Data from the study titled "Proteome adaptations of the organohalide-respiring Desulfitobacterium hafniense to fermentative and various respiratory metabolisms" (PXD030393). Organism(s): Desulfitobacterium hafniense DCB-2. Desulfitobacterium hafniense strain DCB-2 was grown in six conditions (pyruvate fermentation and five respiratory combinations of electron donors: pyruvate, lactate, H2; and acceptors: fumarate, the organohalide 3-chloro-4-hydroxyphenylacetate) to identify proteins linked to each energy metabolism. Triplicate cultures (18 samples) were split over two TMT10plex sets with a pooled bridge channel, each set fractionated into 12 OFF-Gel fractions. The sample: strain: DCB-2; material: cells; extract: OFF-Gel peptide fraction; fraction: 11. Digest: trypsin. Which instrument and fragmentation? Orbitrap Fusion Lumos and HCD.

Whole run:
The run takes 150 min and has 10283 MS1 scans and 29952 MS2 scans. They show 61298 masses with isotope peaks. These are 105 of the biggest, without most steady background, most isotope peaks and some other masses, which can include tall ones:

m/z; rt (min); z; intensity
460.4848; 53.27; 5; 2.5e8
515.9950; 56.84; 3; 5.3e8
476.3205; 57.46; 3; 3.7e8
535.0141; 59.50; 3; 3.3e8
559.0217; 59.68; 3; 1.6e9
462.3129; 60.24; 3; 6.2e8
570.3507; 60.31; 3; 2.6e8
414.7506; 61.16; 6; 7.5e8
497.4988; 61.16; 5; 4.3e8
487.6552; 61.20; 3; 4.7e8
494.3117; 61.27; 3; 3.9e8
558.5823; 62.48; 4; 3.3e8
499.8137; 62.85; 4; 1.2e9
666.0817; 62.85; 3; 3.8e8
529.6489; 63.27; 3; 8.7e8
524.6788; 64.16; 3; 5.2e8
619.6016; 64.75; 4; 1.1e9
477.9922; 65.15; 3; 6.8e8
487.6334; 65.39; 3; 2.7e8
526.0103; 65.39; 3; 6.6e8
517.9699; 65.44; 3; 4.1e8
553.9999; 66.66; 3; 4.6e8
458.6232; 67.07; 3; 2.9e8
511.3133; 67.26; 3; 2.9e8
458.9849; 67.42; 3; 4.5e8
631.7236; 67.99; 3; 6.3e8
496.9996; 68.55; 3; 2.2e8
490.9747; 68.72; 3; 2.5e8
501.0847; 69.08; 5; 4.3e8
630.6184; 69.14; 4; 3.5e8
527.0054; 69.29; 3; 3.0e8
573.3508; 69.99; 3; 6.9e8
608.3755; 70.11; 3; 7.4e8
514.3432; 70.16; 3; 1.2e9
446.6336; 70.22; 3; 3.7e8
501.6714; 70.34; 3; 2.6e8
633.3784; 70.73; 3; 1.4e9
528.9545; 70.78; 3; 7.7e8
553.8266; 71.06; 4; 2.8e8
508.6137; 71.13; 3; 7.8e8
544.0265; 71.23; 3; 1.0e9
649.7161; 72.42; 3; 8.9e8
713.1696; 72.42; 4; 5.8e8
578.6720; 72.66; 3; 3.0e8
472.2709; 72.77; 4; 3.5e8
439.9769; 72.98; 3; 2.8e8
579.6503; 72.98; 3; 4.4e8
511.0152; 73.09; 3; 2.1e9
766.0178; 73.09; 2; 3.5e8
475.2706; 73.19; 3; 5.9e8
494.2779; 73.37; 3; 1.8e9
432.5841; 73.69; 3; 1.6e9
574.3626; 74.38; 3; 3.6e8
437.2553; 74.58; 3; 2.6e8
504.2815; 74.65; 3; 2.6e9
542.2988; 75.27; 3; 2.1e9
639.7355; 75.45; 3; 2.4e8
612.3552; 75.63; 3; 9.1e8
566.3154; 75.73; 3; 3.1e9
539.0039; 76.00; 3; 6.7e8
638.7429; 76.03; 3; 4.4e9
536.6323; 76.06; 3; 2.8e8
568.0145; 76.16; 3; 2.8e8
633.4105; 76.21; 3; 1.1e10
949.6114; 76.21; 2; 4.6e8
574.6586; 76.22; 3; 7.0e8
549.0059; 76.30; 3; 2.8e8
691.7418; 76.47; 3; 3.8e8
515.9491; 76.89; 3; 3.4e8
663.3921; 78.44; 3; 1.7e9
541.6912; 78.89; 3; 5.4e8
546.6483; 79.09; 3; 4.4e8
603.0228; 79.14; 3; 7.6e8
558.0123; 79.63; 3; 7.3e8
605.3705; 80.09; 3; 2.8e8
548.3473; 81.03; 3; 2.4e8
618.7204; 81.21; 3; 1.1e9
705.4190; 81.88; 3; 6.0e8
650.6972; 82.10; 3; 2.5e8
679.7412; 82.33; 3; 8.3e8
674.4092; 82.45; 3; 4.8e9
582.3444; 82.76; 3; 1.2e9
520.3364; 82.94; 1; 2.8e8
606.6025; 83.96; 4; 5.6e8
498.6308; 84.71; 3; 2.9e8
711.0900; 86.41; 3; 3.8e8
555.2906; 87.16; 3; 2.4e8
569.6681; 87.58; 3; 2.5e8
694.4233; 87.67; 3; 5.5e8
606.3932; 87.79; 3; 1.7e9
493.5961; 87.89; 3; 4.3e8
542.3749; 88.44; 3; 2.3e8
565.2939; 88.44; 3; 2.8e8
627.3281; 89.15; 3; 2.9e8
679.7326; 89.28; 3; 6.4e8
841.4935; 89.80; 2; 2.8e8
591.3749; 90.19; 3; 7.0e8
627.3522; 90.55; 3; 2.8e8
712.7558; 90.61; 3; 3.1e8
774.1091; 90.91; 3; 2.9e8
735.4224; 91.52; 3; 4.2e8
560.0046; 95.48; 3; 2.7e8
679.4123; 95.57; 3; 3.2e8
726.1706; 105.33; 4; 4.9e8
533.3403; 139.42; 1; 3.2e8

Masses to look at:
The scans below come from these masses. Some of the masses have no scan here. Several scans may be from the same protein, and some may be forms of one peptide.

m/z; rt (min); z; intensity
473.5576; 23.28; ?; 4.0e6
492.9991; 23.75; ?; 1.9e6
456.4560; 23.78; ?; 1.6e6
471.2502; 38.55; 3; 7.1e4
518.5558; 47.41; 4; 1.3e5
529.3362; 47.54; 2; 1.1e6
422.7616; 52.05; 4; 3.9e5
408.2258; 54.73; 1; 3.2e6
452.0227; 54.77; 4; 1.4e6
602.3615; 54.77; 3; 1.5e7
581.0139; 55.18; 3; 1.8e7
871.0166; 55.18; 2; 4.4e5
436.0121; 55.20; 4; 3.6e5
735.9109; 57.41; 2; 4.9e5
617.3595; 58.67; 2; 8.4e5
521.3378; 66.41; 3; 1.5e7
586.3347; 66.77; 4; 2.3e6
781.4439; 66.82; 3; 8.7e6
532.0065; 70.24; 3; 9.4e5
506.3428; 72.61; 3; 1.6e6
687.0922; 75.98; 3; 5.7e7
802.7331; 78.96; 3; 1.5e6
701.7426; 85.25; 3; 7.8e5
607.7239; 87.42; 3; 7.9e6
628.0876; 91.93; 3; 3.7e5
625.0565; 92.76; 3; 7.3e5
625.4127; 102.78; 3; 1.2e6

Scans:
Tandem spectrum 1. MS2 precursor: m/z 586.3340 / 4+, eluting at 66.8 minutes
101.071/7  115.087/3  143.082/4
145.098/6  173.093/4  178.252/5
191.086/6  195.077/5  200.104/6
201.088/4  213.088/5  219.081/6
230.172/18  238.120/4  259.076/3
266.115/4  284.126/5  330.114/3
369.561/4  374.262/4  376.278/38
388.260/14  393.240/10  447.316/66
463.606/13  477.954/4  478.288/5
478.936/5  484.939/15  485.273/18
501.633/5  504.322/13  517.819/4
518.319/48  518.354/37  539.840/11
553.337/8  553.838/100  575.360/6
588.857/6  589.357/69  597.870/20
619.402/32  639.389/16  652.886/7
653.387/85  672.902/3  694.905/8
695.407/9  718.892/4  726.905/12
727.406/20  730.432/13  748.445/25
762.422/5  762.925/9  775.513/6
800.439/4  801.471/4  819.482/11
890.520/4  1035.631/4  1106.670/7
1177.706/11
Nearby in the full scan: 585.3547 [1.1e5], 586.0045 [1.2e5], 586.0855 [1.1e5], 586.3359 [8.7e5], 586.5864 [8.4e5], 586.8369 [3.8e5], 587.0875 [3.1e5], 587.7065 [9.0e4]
Interpreted peaks: y1 = 376.278, y2 = 447.316, y3 = 518.354, y4 = 619.402, y5 = 748.445, y6 = 819.482, y7 = 890.520, b3 = 775.513, b3^2 = 388.260, b5 = 1035.631, b5^2 = 518.319, b6 = 1106.670, b6^2 = 553.838, b7 = 1177.706, b7^2 = 589.357, b8^2 = 653.387, b9^2 = 726.905, b10^2 = 762.422, y5-H2O = 730.432, y6-H2O = 801.471, int. AA-CO = 115.087, int. AA = 143.082, int. TA-CO = 145.098, int. TA = 173.093, int. M[Oxidation]A-CO = 191.086, int. AQ = 200.104, int. AE = 201.088, int. M[Oxidation]A = 219.081, Imm-Q = 101.071, cleaved tag = 230.172, b9^2 M+1 = 727.406, b10^2 M+1 = 762.925
Ranking:
#1 [TMT6plex]-K[TMT6plex]STPYAAQM[Oxidation]AAETAAK[TMT6plex] [confident, 99%]

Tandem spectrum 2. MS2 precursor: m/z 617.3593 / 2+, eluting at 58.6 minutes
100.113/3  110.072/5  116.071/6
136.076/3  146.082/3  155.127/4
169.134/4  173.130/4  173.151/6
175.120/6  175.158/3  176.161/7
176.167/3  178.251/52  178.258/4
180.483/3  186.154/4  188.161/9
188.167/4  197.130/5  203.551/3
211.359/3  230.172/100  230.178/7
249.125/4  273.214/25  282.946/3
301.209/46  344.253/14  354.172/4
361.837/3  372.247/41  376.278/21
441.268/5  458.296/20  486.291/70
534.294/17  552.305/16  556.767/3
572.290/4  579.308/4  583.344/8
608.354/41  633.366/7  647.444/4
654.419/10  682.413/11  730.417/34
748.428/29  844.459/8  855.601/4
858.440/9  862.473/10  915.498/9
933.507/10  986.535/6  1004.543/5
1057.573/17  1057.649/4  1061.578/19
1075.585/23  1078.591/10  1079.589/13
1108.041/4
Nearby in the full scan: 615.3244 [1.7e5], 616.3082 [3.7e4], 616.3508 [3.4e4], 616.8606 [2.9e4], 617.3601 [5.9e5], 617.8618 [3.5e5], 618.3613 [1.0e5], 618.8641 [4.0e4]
Interpreted peaks: nothing assigned
Ranking: no peptide assigned

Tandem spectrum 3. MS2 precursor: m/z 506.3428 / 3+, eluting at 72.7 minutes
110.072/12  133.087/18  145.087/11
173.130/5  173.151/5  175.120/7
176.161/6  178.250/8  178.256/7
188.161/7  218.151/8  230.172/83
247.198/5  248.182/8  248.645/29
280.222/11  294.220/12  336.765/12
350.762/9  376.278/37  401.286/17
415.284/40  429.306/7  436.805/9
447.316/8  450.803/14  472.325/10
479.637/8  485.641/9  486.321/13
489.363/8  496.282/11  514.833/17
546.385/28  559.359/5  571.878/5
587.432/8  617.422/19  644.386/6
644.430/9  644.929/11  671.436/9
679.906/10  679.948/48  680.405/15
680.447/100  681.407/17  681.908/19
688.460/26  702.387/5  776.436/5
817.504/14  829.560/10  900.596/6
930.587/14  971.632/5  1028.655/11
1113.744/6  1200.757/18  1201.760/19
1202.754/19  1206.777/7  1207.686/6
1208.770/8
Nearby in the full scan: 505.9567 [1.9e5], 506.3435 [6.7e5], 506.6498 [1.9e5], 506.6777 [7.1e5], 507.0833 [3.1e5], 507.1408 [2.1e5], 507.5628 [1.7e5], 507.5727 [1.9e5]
Interpreted peaks: y1 = 376.278, y2 = 489.363, y3 = 546.385, y4 = 617.422, y5 = 688.460, y6 = 817.504, y7 = 930.587, b1 = 587.432, b1^2 = 294.220, b2^2 = 350.762, b3 = 829.560, b3^2 = 415.284, b4 = 900.596, b4^2 = 450.803, b5 = 971.632, b5^2 = 486.321, b6 = 1028.655, b6^2 = 514.833, y5-NH3 = 671.436, cleaved tag = 230.172
Ranking:
#1 [TMT6plex]-K[TMT6plex]LEAAGLK[TMT6plex] [confident, 99%]

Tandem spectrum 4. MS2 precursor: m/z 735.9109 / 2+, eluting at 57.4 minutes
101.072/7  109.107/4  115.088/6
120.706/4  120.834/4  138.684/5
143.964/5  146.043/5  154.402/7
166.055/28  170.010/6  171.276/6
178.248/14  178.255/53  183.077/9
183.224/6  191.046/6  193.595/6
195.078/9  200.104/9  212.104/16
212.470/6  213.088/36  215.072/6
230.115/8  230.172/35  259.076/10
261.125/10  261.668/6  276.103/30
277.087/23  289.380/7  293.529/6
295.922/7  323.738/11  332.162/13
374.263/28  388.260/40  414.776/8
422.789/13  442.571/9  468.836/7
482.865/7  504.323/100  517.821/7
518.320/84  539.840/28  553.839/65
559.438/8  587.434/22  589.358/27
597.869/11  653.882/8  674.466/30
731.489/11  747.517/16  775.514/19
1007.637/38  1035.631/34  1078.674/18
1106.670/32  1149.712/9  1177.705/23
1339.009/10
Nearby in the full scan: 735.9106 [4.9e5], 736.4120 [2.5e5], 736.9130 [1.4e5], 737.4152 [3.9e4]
Against scan 1, the neutral mass is about 871.50 Da lighter. Recurring here: that scan's b3, b5, b5^2, b6, b6^2, b7 and b7^2.
Interpreted peaks: y1 = 166.055, b1 = 587.434, b2 = 674.466, b3 = 775.514, b5 = 1035.631, b5^2 = 518.320, b6 = 1106.670, b6^2 = 553.839, b7 = 1177.705, b7^2 = 589.358, y2-CH4SO = 230.115, y2-H2O = 276.103, y2-NH3 = 277.087, a1 = 559.438, a3 = 747.517, a5 = 1007.637, a6 = 1078.674, a7 = 1149.712, int. PYA = 332.162, Imm-Q = 101.072, cleaved tag = 230.172
Ranking:
#1 [TMT6plex]-K[TMT6plex]STPYAAQM[Oxidation] [confident, 99%]

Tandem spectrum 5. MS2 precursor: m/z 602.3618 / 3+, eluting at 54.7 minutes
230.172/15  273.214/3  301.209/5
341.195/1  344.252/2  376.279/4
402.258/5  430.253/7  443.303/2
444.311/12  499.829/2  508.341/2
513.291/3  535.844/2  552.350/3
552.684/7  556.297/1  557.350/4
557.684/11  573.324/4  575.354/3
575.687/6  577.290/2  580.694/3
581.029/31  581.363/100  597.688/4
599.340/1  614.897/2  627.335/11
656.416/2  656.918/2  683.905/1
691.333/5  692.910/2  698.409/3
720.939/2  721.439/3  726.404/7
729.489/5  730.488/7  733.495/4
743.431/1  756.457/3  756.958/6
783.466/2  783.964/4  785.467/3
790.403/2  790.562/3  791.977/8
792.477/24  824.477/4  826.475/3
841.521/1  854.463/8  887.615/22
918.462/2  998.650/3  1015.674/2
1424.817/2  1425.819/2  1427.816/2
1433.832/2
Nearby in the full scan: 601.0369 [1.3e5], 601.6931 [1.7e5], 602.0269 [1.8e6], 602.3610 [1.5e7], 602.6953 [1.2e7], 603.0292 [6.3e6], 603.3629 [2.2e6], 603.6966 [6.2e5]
Interpreted peaks: y1 = 376.279, y3 = 790.562, y4 = 887.615, y4^2 = 444.311, y5 = 1015.674, y5^2 = 508.341, y7^2 = 614.897, b1 = 301.209, b2 = 430.253, b3 = 577.290, b4 = 691.333, b5 = 790.403, b6 = 918.462, y5-NH3 = 998.650, y5-NH3^2 = 499.829, b3-CH4SO = 513.291, b4-CH4SO = 627.335, b5-CH4SO = 726.404, b6-CH4SO = 854.463, a1 = 273.214, a2 = 402.258, precursor-CH4SO^3 = 581.029, cleaved tag = 230.172
Ranking:
#1 [TMT6plex]-AEM[Oxidation]NVQPGK[TMT6plex]K[TMT6plex] [confident, 99%]

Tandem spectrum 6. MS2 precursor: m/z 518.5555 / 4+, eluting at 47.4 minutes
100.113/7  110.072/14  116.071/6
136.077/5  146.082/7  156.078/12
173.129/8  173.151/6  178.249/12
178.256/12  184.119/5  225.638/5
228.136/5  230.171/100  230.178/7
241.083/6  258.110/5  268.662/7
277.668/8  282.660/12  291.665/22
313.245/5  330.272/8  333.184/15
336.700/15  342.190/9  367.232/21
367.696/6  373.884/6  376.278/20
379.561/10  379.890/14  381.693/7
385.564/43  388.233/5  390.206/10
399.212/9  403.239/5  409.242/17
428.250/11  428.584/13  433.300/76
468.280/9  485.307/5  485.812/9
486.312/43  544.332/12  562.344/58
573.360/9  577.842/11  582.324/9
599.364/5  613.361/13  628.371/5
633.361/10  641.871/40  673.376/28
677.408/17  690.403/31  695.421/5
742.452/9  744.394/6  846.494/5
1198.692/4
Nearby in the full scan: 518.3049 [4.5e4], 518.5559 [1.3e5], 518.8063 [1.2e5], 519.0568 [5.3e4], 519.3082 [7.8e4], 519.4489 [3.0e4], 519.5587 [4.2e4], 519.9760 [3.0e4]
Interpreted peaks: y1 = 376.278, y2 = 433.300, y3 = 562.344, y4 = 690.403, y6 = 846.494, b1 = 367.232, b1^2 = 184.119, b2 = 468.280, b3 = 582.324, b3^2 = 291.665, b4^2 = 342.190, b5^2 = 399.212, b6^2 = 577.842, b6^3 = 385.564, b7^2 = 613.361, b7^3 = 409.242, b8^2 = 641.871, b8^3 = 428.250, y3-H2O = 544.332, y4-NH3 = 673.376, y4-H2O^2 = 336.700, b2-H2O^2 = 225.638, b3-H2O^2 = 282.660, b4-H2O^2 = 333.184, b5-H2O^2 = 390.206, b8-NH3^2 = 633.361, int. VQ = 228.136, int. QE = 258.110, int. TNK[TMT6plex] = 573.360, Imm-H = 110.072, cleaved tag = 230.171, b8^3 M+1 = 428.584
Ranking:
#1 [TMT6plex]-HTNTNK[TMT6plex]AGVQEGK[TMT6plex] [confident, 99%]

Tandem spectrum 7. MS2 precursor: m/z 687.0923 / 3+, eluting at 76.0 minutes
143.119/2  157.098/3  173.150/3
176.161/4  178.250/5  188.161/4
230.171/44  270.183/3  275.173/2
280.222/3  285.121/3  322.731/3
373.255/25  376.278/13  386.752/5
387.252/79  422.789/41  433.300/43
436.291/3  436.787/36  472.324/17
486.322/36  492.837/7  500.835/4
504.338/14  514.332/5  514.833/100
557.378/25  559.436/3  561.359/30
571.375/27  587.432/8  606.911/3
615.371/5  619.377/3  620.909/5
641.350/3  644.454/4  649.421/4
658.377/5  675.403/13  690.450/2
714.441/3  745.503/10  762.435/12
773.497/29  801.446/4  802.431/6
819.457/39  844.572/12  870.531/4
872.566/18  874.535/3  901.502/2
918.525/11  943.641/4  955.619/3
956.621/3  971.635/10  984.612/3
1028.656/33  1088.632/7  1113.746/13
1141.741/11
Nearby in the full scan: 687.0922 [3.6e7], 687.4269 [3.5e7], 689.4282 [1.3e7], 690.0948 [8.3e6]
Interpreted peaks: y1 = 376.278, y2 = 433.300, y3 = 504.338, y4 = 561.359, y5 = 675.403, y6 = 762.435, y7 = 819.457, y8 = 918.525, y10 = 1088.632, b1 = 587.432, b2 = 644.454, b2^2 = 322.731, b3 = 773.497, b3^2 = 387.252, b4 = 872.566, b4^2 = 436.787, b5 = 971.635, b5^2 = 486.322, b6 = 1028.656, b6^2 = 514.833, b7 = 1141.741, b7^2 = 571.375, b8^2 = 620.909, b9^2 = 649.421, y5-NH3 = 658.377, y7-H2O = 801.446, y7-NH3 = 802.431, y8-NH3 = 901.502, a1 = 559.436, a3 = 745.503, a4 = 844.572, a5 = 943.641, a7 = 1113.746, int. VG = 157.098, int. VGL = 270.183, cleaved tag = 230.171
Ranking:
#1 [TMT6plex]-K[TMT6plex]GEVVGLVGSNGAGK[TMT6plex] [confident, 99%]

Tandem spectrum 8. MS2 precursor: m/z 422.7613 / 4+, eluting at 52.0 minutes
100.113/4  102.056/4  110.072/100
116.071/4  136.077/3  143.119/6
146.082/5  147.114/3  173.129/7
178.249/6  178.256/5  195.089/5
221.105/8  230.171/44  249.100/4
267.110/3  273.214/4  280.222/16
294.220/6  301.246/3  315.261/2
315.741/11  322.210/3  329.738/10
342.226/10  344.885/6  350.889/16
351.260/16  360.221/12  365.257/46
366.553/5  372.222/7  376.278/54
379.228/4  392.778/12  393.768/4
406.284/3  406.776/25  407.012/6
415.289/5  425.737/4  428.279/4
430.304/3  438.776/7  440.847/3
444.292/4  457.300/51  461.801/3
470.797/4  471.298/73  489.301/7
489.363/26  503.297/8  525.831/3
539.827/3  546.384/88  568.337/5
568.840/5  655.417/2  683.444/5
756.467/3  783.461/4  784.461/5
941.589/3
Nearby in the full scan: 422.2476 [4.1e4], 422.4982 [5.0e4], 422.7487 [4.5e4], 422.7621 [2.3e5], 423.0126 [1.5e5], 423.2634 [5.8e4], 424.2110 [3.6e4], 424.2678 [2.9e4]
Interpreted peaks: y1 = 376.278, y2 = 489.363, y3 = 546.384, y4 = 683.444, y4^2 = 342.226, b1^2 = 294.220, b2^2 = 329.738, b3^2 = 365.257, b4^2 = 438.776, b5^2 = 503.297, b5-CH4SO = 941.589, int. HG = 195.089, int. EH-H2O = 249.100, int. EH = 267.110, Imm-E = 102.056, Imm-H = 110.072, cleaved tag = 230.171
Ranking:
#1 [TMT6plex]-K[TMT6plex]AAM[Oxidation]EHGLK[TMT6plex] [confident, 99%]

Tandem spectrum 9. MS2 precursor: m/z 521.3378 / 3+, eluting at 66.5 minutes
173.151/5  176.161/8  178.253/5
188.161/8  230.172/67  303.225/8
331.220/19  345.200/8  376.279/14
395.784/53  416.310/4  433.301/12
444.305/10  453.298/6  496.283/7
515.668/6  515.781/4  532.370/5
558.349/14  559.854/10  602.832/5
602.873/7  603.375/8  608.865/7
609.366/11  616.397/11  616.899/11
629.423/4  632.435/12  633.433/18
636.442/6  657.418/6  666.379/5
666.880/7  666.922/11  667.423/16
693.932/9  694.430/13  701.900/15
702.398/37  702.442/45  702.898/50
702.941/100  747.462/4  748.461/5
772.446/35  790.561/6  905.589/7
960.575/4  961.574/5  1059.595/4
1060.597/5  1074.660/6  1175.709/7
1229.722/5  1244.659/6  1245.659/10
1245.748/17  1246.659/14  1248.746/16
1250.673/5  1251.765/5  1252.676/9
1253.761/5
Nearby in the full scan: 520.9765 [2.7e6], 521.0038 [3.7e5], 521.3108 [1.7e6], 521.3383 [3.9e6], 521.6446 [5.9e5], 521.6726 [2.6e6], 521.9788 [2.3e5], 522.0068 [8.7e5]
Interpreted peaks: y1 = 376.279, y3 = 790.561, y3^2 = 395.784, y4 = 905.589, y4^2 = 453.298, y6^2 = 559.854, y7^2 = 616.397, b1 = 331.220, b2 = 444.305, b3 = 558.349, b4 = 657.418, b5 = 772.446, a1 = 303.225, a2 = 416.310, a4 = 629.423, precursor-NH3^3 = 515.668, cleaved tag = 230.172, y7^2 M+1 = 616.899
Ranking:
#1 [TMT6plex]-TINVDGK[TMT6plex]K[TMT6plex] [probable, 95%]

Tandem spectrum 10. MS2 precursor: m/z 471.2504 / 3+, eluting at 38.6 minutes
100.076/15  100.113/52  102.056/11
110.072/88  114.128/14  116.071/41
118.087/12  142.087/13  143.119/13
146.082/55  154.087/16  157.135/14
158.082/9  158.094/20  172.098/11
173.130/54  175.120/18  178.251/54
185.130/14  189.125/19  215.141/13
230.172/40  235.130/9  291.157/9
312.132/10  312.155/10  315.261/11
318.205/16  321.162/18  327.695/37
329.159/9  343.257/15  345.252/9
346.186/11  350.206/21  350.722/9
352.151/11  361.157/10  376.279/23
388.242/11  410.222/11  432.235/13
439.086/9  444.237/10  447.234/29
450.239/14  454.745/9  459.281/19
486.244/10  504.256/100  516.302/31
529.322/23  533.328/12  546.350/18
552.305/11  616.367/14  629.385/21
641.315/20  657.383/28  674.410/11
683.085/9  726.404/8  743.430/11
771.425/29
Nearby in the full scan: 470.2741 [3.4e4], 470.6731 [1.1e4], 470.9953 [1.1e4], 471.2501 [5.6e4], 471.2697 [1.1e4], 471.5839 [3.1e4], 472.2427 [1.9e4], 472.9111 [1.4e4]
Interpreted peaks: y1 = 175.120, y3 = 346.186, y4 = 447.234, y5 = 504.256, y6 = 641.315, y6^2 = 321.162, b1 = 343.257, b3 = 529.322, b4 = 657.383, b5 = 771.425, b6^2 = 454.745, y1-NH3 = 158.094, y3-NH3 = 329.159, y5-H2O = 486.244, y6-H2O^2 = 312.155, a1 = 315.261, a4 = 629.385, a5 = 743.430, Imm-E = 102.056, Imm-H = 110.072, cleaved tag = 230.172
Ranking:
#1 [TMT6plex]-IEGQNHGTNGR [confident, 99%]

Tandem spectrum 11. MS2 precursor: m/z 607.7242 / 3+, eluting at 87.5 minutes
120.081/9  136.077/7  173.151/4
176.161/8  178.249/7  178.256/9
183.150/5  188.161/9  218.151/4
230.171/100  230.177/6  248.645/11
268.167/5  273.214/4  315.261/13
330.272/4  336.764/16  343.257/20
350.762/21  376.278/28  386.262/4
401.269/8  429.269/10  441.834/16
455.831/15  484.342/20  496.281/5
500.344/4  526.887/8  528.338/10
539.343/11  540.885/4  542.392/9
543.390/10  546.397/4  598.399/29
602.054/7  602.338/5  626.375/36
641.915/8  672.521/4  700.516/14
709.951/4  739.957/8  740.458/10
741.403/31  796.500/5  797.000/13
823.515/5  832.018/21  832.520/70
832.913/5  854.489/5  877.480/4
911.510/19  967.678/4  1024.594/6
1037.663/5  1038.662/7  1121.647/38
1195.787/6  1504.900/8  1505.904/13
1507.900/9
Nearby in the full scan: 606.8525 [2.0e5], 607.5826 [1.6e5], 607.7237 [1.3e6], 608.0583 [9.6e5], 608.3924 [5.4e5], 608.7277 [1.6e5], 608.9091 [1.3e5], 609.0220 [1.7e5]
Interpreted peaks: y1 = 376.278, y2 = 539.343, y3 = 626.375, y4 = 741.403, y5 = 854.489, y6 = 911.510, y7 = 1024.594, y8 = 1121.647, y9^2 = 739.957, b1 = 343.257, b2 = 700.516, b2^2 = 350.762, b4^2 = 455.831, b5 = 967.678, b5^2 = 484.342, b6^2 = 540.885, b7 = 1195.787, b7^2 = 598.399, b8^2 = 641.915, a1 = 315.261, a2 = 672.521, precursor-NH3^3 = 602.054, int. PLG = 268.167, int. PLGID = 496.281, Imm-Y = 136.077, cleaved tag = 230.171, y9^2 M+1 = 740.458
Ranking:
#1 [TMT6plex]-LK[TMT6plex]PLGIDSYK[TMT6plex] [confident, 99%]

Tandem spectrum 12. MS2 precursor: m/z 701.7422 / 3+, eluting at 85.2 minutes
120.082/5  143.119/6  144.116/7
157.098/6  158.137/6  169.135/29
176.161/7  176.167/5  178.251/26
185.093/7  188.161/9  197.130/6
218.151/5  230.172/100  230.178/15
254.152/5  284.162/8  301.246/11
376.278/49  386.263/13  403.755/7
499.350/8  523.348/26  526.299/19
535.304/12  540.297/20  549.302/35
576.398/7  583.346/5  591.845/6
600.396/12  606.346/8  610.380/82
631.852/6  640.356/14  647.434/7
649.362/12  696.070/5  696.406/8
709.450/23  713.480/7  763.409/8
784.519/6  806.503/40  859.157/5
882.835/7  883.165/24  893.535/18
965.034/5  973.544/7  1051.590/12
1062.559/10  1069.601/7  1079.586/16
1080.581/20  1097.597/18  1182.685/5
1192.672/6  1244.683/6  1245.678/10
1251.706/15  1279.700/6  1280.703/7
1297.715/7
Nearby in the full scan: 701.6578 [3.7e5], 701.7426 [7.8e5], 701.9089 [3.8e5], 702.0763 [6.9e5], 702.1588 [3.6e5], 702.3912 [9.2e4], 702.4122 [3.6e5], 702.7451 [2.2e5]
Interpreted peaks: y1 = 376.278, y2 = 523.348, y3 = 610.380, y4 = 709.450, y5 = 806.503, y5^2 = 403.755, y6 = 893.535, b8 = 1097.597, b8^2 = 549.302, b10 = 1297.715, b10^2 = 649.362, b8-H2O = 1079.586, b8-H2O^2 = 540.297, b10-H2O = 1279.700, b10-H2O^2 = 640.356, a8 = 1069.601, precursor-NH3^3 = 696.070, int. SP-CO = 157.098, int. PV-CO = 169.135, int. SP = 185.093, int. PV = 197.130, int. SPV = 284.162, Imm-F = 120.082, cleaved tag = 230.172, precursor-NH3^3 M+1 = 696.406, b8-H2O M+1 = 1080.581, b10-H2O M+1 = 1280.703
Ranking:
#1 [TMT6plex]-QRP[Oxidation]NGIGEISPVSFK[TMT6plex] [possible, 60%]
#2 something else [possible, 40%]

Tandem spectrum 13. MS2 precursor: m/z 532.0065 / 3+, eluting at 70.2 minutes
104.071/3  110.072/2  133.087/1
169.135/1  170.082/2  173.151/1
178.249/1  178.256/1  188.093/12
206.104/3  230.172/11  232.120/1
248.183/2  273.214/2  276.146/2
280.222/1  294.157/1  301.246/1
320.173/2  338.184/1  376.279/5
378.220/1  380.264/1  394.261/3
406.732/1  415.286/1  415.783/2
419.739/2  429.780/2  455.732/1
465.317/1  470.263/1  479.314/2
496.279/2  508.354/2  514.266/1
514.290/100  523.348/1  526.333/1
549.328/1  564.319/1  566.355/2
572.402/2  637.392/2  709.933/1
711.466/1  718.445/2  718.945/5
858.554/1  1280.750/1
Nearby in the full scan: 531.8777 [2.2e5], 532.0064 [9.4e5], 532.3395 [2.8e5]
Interpreted peaks: y1 = 376.279, y2 = 566.355, y3 = 637.392, b3^2 = 394.261, b4 = 858.554, b4^2 = 429.780, b5^2 = 479.314, y2-NH3 = 549.328, precursor-NH3^3 = 526.333, cleaved tag = 230.172
Ranking:
#1 [TMT6plex]-K[TMT6plex]AEAVAW[Trp->Kynurenin]K[TMT6plex] [possible, 40%]
#2 something else [possible, 60%]

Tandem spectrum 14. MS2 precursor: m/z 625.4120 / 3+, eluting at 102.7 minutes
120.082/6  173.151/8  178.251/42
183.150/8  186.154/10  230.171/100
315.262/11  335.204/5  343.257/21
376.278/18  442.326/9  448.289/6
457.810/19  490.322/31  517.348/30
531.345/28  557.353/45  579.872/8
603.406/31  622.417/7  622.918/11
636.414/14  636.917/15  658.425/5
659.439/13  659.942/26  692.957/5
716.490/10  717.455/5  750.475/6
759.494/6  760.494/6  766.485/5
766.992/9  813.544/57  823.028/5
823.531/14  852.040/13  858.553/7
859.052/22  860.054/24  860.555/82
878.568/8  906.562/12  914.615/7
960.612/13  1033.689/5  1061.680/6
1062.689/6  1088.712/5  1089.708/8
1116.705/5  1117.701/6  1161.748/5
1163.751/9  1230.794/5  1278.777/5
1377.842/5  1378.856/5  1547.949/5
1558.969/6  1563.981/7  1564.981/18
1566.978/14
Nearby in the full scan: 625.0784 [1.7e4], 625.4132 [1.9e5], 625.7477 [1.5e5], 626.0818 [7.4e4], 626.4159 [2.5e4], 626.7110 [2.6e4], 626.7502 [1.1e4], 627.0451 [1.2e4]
Interpreted peaks: y1 = 376.278, y2 = 490.322, y3 = 603.406, y4 = 716.490, y5 = 813.544, y6 = 960.612, y7^2 = 659.439, y9^2 = 766.485, b1 = 343.257, b2 = 442.326, b3 = 557.353, b4 = 914.615, b4^2 = 457.810, b5 = 1061.680, b5^2 = 531.345, b6^2 = 579.872, b7^2 = 636.414, b8^2 = 692.957, a1 = 315.262, a5 = 1033.689, Imm-F = 120.082, cleaved tag = 230.171, b7^2 M+1 = 636.917, b5 M+1 = 1062.689
Ranking:
#1 [TMT6plex]-LVDK[TMT6plex]FPILNK[TMT6plex] [confident, 99%]

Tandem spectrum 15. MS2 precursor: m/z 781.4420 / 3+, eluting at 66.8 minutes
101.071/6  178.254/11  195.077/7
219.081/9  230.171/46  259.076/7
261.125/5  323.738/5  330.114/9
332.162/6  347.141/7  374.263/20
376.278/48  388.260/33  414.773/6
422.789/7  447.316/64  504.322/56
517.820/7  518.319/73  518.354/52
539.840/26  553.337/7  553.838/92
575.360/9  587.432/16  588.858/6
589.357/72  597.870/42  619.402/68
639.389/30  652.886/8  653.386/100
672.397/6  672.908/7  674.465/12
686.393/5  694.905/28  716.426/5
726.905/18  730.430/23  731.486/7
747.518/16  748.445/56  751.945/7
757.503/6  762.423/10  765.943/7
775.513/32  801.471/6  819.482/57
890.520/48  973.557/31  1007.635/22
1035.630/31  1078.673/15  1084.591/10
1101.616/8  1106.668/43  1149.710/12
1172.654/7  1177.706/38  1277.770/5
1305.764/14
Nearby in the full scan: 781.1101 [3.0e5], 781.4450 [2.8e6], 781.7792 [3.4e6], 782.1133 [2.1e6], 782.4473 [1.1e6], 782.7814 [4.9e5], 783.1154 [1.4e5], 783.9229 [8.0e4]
The same neutral mass as scan 1, in a different charge state and at about the same time. Shared peaks include scan 1's b10^2, y1, y2, y3, y4, y5, y6 and y7.
Interpreted peaks: y1 = 376.278, y2 = 447.316, y3 = 518.354, y4 = 619.402, y5 = 748.445, y6 = 819.482, y7 = 890.520, b1 = 587.432, b2 = 674.465, b3 = 775.513, b3^2 = 388.260, b5 = 1035.630, b5^2 = 518.319, b6 = 1106.668, b6^2 = 553.838, b7 = 1177.706, b7^2 = 589.357, b8 = 1305.764, b8^2 = 653.386, b9^2 = 726.905, b10^2 = 762.423, y5-H2O = 730.430, y6-H2O = 801.471, y8-CH4SO = 973.557, y9-CH4SO = 1101.616, y10-CH4SO = 1172.654, b3-H2O = 757.503, a3 = 747.518, a5 = 1007.635, a6 = 1078.673, a7 = 1149.710, a8 = 1277.770, int. M[Oxidation]A = 219.081, int. PY = 261.125, int. PYA = 332.162, int. AQM[Oxidation] = 347.141, Imm-Q = 101.071, cleaved tag = 230.171
Ranking:
#1 [TMT6plex]-K[TMT6plex]STPYAAQM[Oxidation]AAETAAK[TMT6plex] [confident, 99%]

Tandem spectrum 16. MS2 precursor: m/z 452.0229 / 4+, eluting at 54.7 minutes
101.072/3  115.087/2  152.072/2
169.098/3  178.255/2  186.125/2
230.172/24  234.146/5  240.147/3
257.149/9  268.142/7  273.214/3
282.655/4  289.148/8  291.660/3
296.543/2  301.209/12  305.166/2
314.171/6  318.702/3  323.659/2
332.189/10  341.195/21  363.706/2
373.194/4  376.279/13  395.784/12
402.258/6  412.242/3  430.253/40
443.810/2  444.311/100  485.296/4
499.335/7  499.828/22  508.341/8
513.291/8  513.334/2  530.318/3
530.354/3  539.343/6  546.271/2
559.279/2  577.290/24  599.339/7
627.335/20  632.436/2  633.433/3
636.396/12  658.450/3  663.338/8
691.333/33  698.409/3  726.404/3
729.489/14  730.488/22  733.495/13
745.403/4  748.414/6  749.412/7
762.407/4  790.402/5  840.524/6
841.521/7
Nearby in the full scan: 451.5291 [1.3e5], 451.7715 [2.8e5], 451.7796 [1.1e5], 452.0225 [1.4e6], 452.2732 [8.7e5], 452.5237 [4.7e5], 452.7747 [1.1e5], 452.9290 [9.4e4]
Same neutral mass as scan 5, in a different charge state and at about the same time. The peaks in common include that scan's b1, b2, b3, b4, b5, y1, y4^2 and y5^2.
Interpreted peaks: y1 = 376.279, y3^2 = 395.784, y4^2 = 444.311, y4^3 = 296.543, y5^2 = 508.341, b1 = 301.209, b2 = 430.253, b3 = 577.290, b4 = 691.333, b5 = 790.402, y5-NH3^2 = 499.828, b2-H2O = 412.242, b3-CH4SO = 513.291, b3-H2O = 559.279, b4-CH4SO = 627.335, b5-CH4SO = 726.404, a1 = 273.214, a2 = 402.258, a4 = 663.338, a5 = 762.407, Imm-Q = 101.072, cleaved tag = 230.172
Ranking:
#1 [TMT6plex]-AEM[Oxidation]NVQPGK[TMT6plex]K[TMT6plex] [confident, 99%]

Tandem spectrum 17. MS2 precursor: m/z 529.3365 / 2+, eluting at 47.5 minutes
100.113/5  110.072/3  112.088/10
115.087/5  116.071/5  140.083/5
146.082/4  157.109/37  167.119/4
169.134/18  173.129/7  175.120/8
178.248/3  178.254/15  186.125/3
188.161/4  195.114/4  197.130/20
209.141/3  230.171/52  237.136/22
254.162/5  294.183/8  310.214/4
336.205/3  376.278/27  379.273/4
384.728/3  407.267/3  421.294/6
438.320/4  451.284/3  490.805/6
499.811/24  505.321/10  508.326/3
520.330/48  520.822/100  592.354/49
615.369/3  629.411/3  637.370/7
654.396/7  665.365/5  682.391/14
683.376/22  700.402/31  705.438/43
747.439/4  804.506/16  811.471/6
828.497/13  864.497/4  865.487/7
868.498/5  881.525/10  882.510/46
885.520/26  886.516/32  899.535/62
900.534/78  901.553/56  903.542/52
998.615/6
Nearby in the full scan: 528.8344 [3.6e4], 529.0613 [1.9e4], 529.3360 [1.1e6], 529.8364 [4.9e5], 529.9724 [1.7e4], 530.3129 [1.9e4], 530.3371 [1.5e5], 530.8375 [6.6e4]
Interpreted peaks: y1 = 376.278, y2 = 505.321, y3 = 592.354, y4 = 705.438, y5 = 804.506, y6 = 901.553, y6^2 = 451.284, b2 = 254.162, b6 = 682.391, b2-NH3 = 237.136, b3-NH3 = 336.205, b6-NH3 = 665.365, a6 = 654.396, precursor-H2O^2 = 520.330, precursor-NH3^2 = 520.822, int. PVI = 310.214, Imm-R-NH3 = 112.088, cleaved tag = 230.171
Ranking:
#1 RPVISEK[TMT6plex] [confident, 99%]

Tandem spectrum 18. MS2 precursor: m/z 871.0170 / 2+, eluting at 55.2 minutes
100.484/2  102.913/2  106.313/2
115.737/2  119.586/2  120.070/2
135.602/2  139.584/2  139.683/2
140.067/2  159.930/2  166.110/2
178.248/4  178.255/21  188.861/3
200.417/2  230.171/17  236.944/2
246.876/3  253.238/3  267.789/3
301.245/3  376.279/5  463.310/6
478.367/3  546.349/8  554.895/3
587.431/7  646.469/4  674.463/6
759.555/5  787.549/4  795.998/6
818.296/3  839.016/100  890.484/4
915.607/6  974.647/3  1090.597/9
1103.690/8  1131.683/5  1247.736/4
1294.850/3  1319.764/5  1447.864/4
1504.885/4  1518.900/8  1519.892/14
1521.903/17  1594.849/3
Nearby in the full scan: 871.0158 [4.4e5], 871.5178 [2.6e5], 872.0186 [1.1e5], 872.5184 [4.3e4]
Interpreted peaks: y1 = 376.279, y2 = 463.310, b1 = 587.431, b2 = 674.463, b3 = 787.549, b4 = 915.607, b6 = 1131.683, y3-CH4SO = 546.349, y6-CH4SO = 890.484, y8-CH4SO = 1090.597, a2 = 646.469, a3 = 759.555, a6 = 1103.690, precursor-CH4SO^2 = 839.016, cleaved tag = 230.171
Ranking:
#1 [TMT6plex]-K[TMT6plex]SIQSEM[Oxidation]SK[TMT6plex] [probable, 90%]

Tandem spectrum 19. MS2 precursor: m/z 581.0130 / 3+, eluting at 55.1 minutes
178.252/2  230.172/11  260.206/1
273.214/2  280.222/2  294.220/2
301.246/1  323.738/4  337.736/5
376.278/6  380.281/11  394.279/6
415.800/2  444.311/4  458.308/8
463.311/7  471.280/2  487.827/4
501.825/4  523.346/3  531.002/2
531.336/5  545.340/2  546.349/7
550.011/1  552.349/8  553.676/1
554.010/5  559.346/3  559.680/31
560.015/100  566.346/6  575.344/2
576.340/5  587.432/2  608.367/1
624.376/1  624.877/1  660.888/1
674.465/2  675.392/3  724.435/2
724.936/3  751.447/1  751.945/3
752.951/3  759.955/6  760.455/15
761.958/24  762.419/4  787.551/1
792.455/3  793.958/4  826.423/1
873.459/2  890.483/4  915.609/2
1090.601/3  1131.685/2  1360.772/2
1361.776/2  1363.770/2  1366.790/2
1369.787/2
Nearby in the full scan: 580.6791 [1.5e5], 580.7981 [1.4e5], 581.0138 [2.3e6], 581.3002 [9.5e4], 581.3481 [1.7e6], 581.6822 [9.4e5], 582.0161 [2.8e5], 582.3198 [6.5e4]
Same neutral mass as scan 18, in a different charge state and at about the same time. Recurring here: scan 18's b1, b2, b3, b4, b6, y1 and y2.
Interpreted peaks: y1 = 376.278, y2 = 463.311, y5 = 826.423, b1 = 587.432, b1^2 = 294.220, b2 = 674.465, b2^2 = 337.736, b3 = 787.551, b3^2 = 394.279, b4 = 915.609, b4^2 = 458.308, b5^2 = 501.825, b6 = 1131.685, b6^2 = 566.346, y3-CH4SO = 546.349, y4-CH4SO = 675.392, y6-CH4SO = 890.483, y8-CH4SO = 1090.601, precursor-CH4SO^3 = 559.680, precursor-NH3^3 = 575.344, cleaved tag = 230.172
Ranking:
#1 [TMT6plex]-K[TMT6plex]SIQSEM[Oxidation]SK[TMT6plex] [probable, 90%]

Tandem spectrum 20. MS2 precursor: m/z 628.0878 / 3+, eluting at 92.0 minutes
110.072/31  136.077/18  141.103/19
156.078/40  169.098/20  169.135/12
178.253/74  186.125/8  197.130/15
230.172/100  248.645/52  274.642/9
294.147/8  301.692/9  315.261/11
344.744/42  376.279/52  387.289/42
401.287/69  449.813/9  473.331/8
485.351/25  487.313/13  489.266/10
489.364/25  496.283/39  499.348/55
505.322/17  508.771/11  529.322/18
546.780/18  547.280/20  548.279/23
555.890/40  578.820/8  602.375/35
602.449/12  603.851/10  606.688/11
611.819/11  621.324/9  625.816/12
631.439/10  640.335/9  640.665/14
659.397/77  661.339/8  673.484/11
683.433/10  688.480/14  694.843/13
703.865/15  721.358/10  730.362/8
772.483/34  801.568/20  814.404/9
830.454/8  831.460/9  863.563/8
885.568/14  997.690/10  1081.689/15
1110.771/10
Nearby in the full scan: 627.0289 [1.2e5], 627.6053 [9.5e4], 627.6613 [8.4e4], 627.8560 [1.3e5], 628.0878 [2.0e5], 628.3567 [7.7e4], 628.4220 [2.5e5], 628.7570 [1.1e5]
Interpreted peaks: y1 = 376.279, y2 = 505.322, y3 = 602.375, y3^2 = 301.692, y4 = 659.397, y5 = 772.483, y6 = 885.568, y8 = 1081.689, b2 = 688.480, b2^2 = 344.744, b3 = 801.568, b3^2 = 401.287, b4^2 = 449.813, b5 = 997.690, b5^2 = 499.348, b6 = 1110.771, b6^2 = 555.890, y2-H2O = 487.313, cleaved tag = 230.172
Ranking:
#1 [TMT6plex]-K[TMT6plex]TIPVLLGPEK[TMT6plex] [confident, 99%]

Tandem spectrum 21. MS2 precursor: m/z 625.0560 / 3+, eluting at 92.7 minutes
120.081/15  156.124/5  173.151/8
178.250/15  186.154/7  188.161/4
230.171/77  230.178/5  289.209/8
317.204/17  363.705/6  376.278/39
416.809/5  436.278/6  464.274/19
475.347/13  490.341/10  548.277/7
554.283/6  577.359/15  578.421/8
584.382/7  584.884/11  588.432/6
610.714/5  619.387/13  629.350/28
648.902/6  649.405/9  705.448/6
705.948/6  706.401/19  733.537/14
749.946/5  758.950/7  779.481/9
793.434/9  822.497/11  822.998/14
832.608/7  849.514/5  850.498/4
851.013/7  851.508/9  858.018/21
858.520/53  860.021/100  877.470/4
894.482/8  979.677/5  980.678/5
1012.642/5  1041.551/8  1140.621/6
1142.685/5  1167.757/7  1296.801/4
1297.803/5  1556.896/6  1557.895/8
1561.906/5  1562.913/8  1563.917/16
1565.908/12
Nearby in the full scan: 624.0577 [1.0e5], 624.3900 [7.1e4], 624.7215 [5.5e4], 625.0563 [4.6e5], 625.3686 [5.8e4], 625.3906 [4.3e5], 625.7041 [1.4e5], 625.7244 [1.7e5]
Interpreted peaks: y1 = 376.278, y2 = 733.537, y3 = 832.608, y3^2 = 416.809, y4 = 979.677, y4^2 = 490.341, y6 = 1167.757, y6^2 = 584.382, y7 = 1296.801, y7^2 = 648.902, y8^2 = 705.448, b1 = 317.204, b2 = 464.274, b3 = 577.359, b4 = 706.401, b5 = 793.434, b6 = 894.482, b7 = 1041.551, b8 = 1140.621, a1 = 289.209, a2 = 436.278, Imm-F = 120.081, cleaved tag = 230.171, y7^2 M+1 = 649.405, y8^2 M+1 = 705.948, y4 M+1 = 980.678, y7 M+1 = 1297.803
Ranking:
#1 [TMT6plex]-SFLESTFVK[TMT6plex]K[TMT6plex] [confident, 99%]

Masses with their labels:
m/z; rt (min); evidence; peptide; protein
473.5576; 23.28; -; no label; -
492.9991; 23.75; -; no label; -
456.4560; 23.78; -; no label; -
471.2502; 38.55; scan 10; [TMT6plex]-IEGQNHGTNGR; Radical SAM domain protein (B8FTT9)
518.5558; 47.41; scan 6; [TMT6plex]-HTNTNK[TMT6plex]AGVQEGK[TMT6plex]; CRISPR-associated protein TM1801 (B8FSK8)
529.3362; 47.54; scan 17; RPVISEK[TMT6plex]; rplW
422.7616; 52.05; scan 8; [TMT6plex]-K[TMT6plex]AAM[Oxidation]EHGLK[TMT6plex]; rpsK
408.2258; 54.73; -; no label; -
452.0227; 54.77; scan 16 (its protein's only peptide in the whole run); [TMT6plex]-AEM[Oxidation]NVQPGK[TMT6plex]K[TMT6plex]; valS (rests on one peptide)
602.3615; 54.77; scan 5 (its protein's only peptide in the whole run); [TMT6plex]-AEM[Oxidation]NVQPGK[TMT6plex]K[TMT6plex]; valS (rests on one peptide)
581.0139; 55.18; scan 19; [TMT6plex]-K[TMT6plex]SIQSEM[Oxidation]SK[TMT6plex]; CRISPR-associated protein TM1801 (B8FSK8)
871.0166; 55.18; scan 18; [TMT6plex]-K[TMT6plex]SIQSEM[Oxidation]SK[TMT6plex]; CRISPR-associated protein TM1801 (B8FSK8)
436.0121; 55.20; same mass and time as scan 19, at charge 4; [TMT6plex]-K[TMT6plex]SIQSEM[Oxidation]SK[TMT6plex]; CRISPR-associated protein TM1801 (B8FSK8)
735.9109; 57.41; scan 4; [TMT6plex]-K[TMT6plex]STPYAAQM[Oxidation]; rpsK
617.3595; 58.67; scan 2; no label; -
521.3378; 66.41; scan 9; [TMT6plex]-TINVDGK[TMT6plex]K[TMT6plex]; rplW
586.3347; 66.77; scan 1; [TMT6plex]-K[TMT6plex]STPYAAQM[Oxidation]AAETAAK[TMT6plex]; rpsK
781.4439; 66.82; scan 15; [TMT6plex]-K[TMT6plex]STPYAAQM[Oxidation]AAETAAK[TMT6plex]; rpsK
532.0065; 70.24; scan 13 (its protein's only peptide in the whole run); [TMT6plex]-K[TMT6plex]AEAVAW[Trp->Kynurenin]K[TMT6plex] (only a guess); ATPase (B8FWK4), if the peptide is right (rests on one peptide)
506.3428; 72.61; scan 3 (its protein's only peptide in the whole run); [TMT6plex]-K[TMT6plex]LEAAGLK[TMT6plex]; 2-isopropylmalate synthase (B8FRV4) (rests on one peptide)
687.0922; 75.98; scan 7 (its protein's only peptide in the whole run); [TMT6plex]-K[TMT6plex]GEVVGLVGSNGAGK[TMT6plex]; ABC transporter related (B8FVR6) (rests on one peptide)
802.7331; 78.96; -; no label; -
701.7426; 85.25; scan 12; [TMT6plex]-QRP[Oxidation]NGIGEISPVSFK[TMT6plex] (uncertain); CRISPR-associated protein TM1801 (B8FSK8), if the peptide is right
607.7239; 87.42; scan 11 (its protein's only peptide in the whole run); [TMT6plex]-LK[TMT6plex]PLGIDSYK[TMT6plex]; Peptidase U32 (B8FQB5) (rests on one peptide)
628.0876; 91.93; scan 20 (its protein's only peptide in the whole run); [TMT6plex]-K[TMT6plex]TIPVLLGPEK[TMT6plex]; menA (rests on one peptide)
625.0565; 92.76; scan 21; [TMT6plex]-SFLESTFVK[TMT6plex]K[TMT6plex]; CRISPR-associated protein TM1801 (B8FSK8)
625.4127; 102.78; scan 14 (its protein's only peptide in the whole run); [TMT6plex]-LVDK[TMT6plex]FPILNK[TMT6plex]; DoxX family protein (B8G2A0) (rests on one peptide)

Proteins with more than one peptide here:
- Scans 1, 4, 8 and 15: 3 peptides of Small ribosomal subunit protein uS11 (rpsK, B8G1Z2). These scans cover residues 57-80 of its 129 residues.
- Scans 6, 18, 19 and 21: 3 peptides of CRISPR-associated protein TM1801 (Dhaf_2185, B8FSK8). These scans cover residues 87-95, 104-113 and 155-167 of its 294 residues. Scan 12 may belong here too.
- Scans 9 and 17: 2 peptides of Large ribosomal subunit protein uL23 (rplW, B8G1W8). These scans cover residues 10-16 and 56-63 of its 95 residues.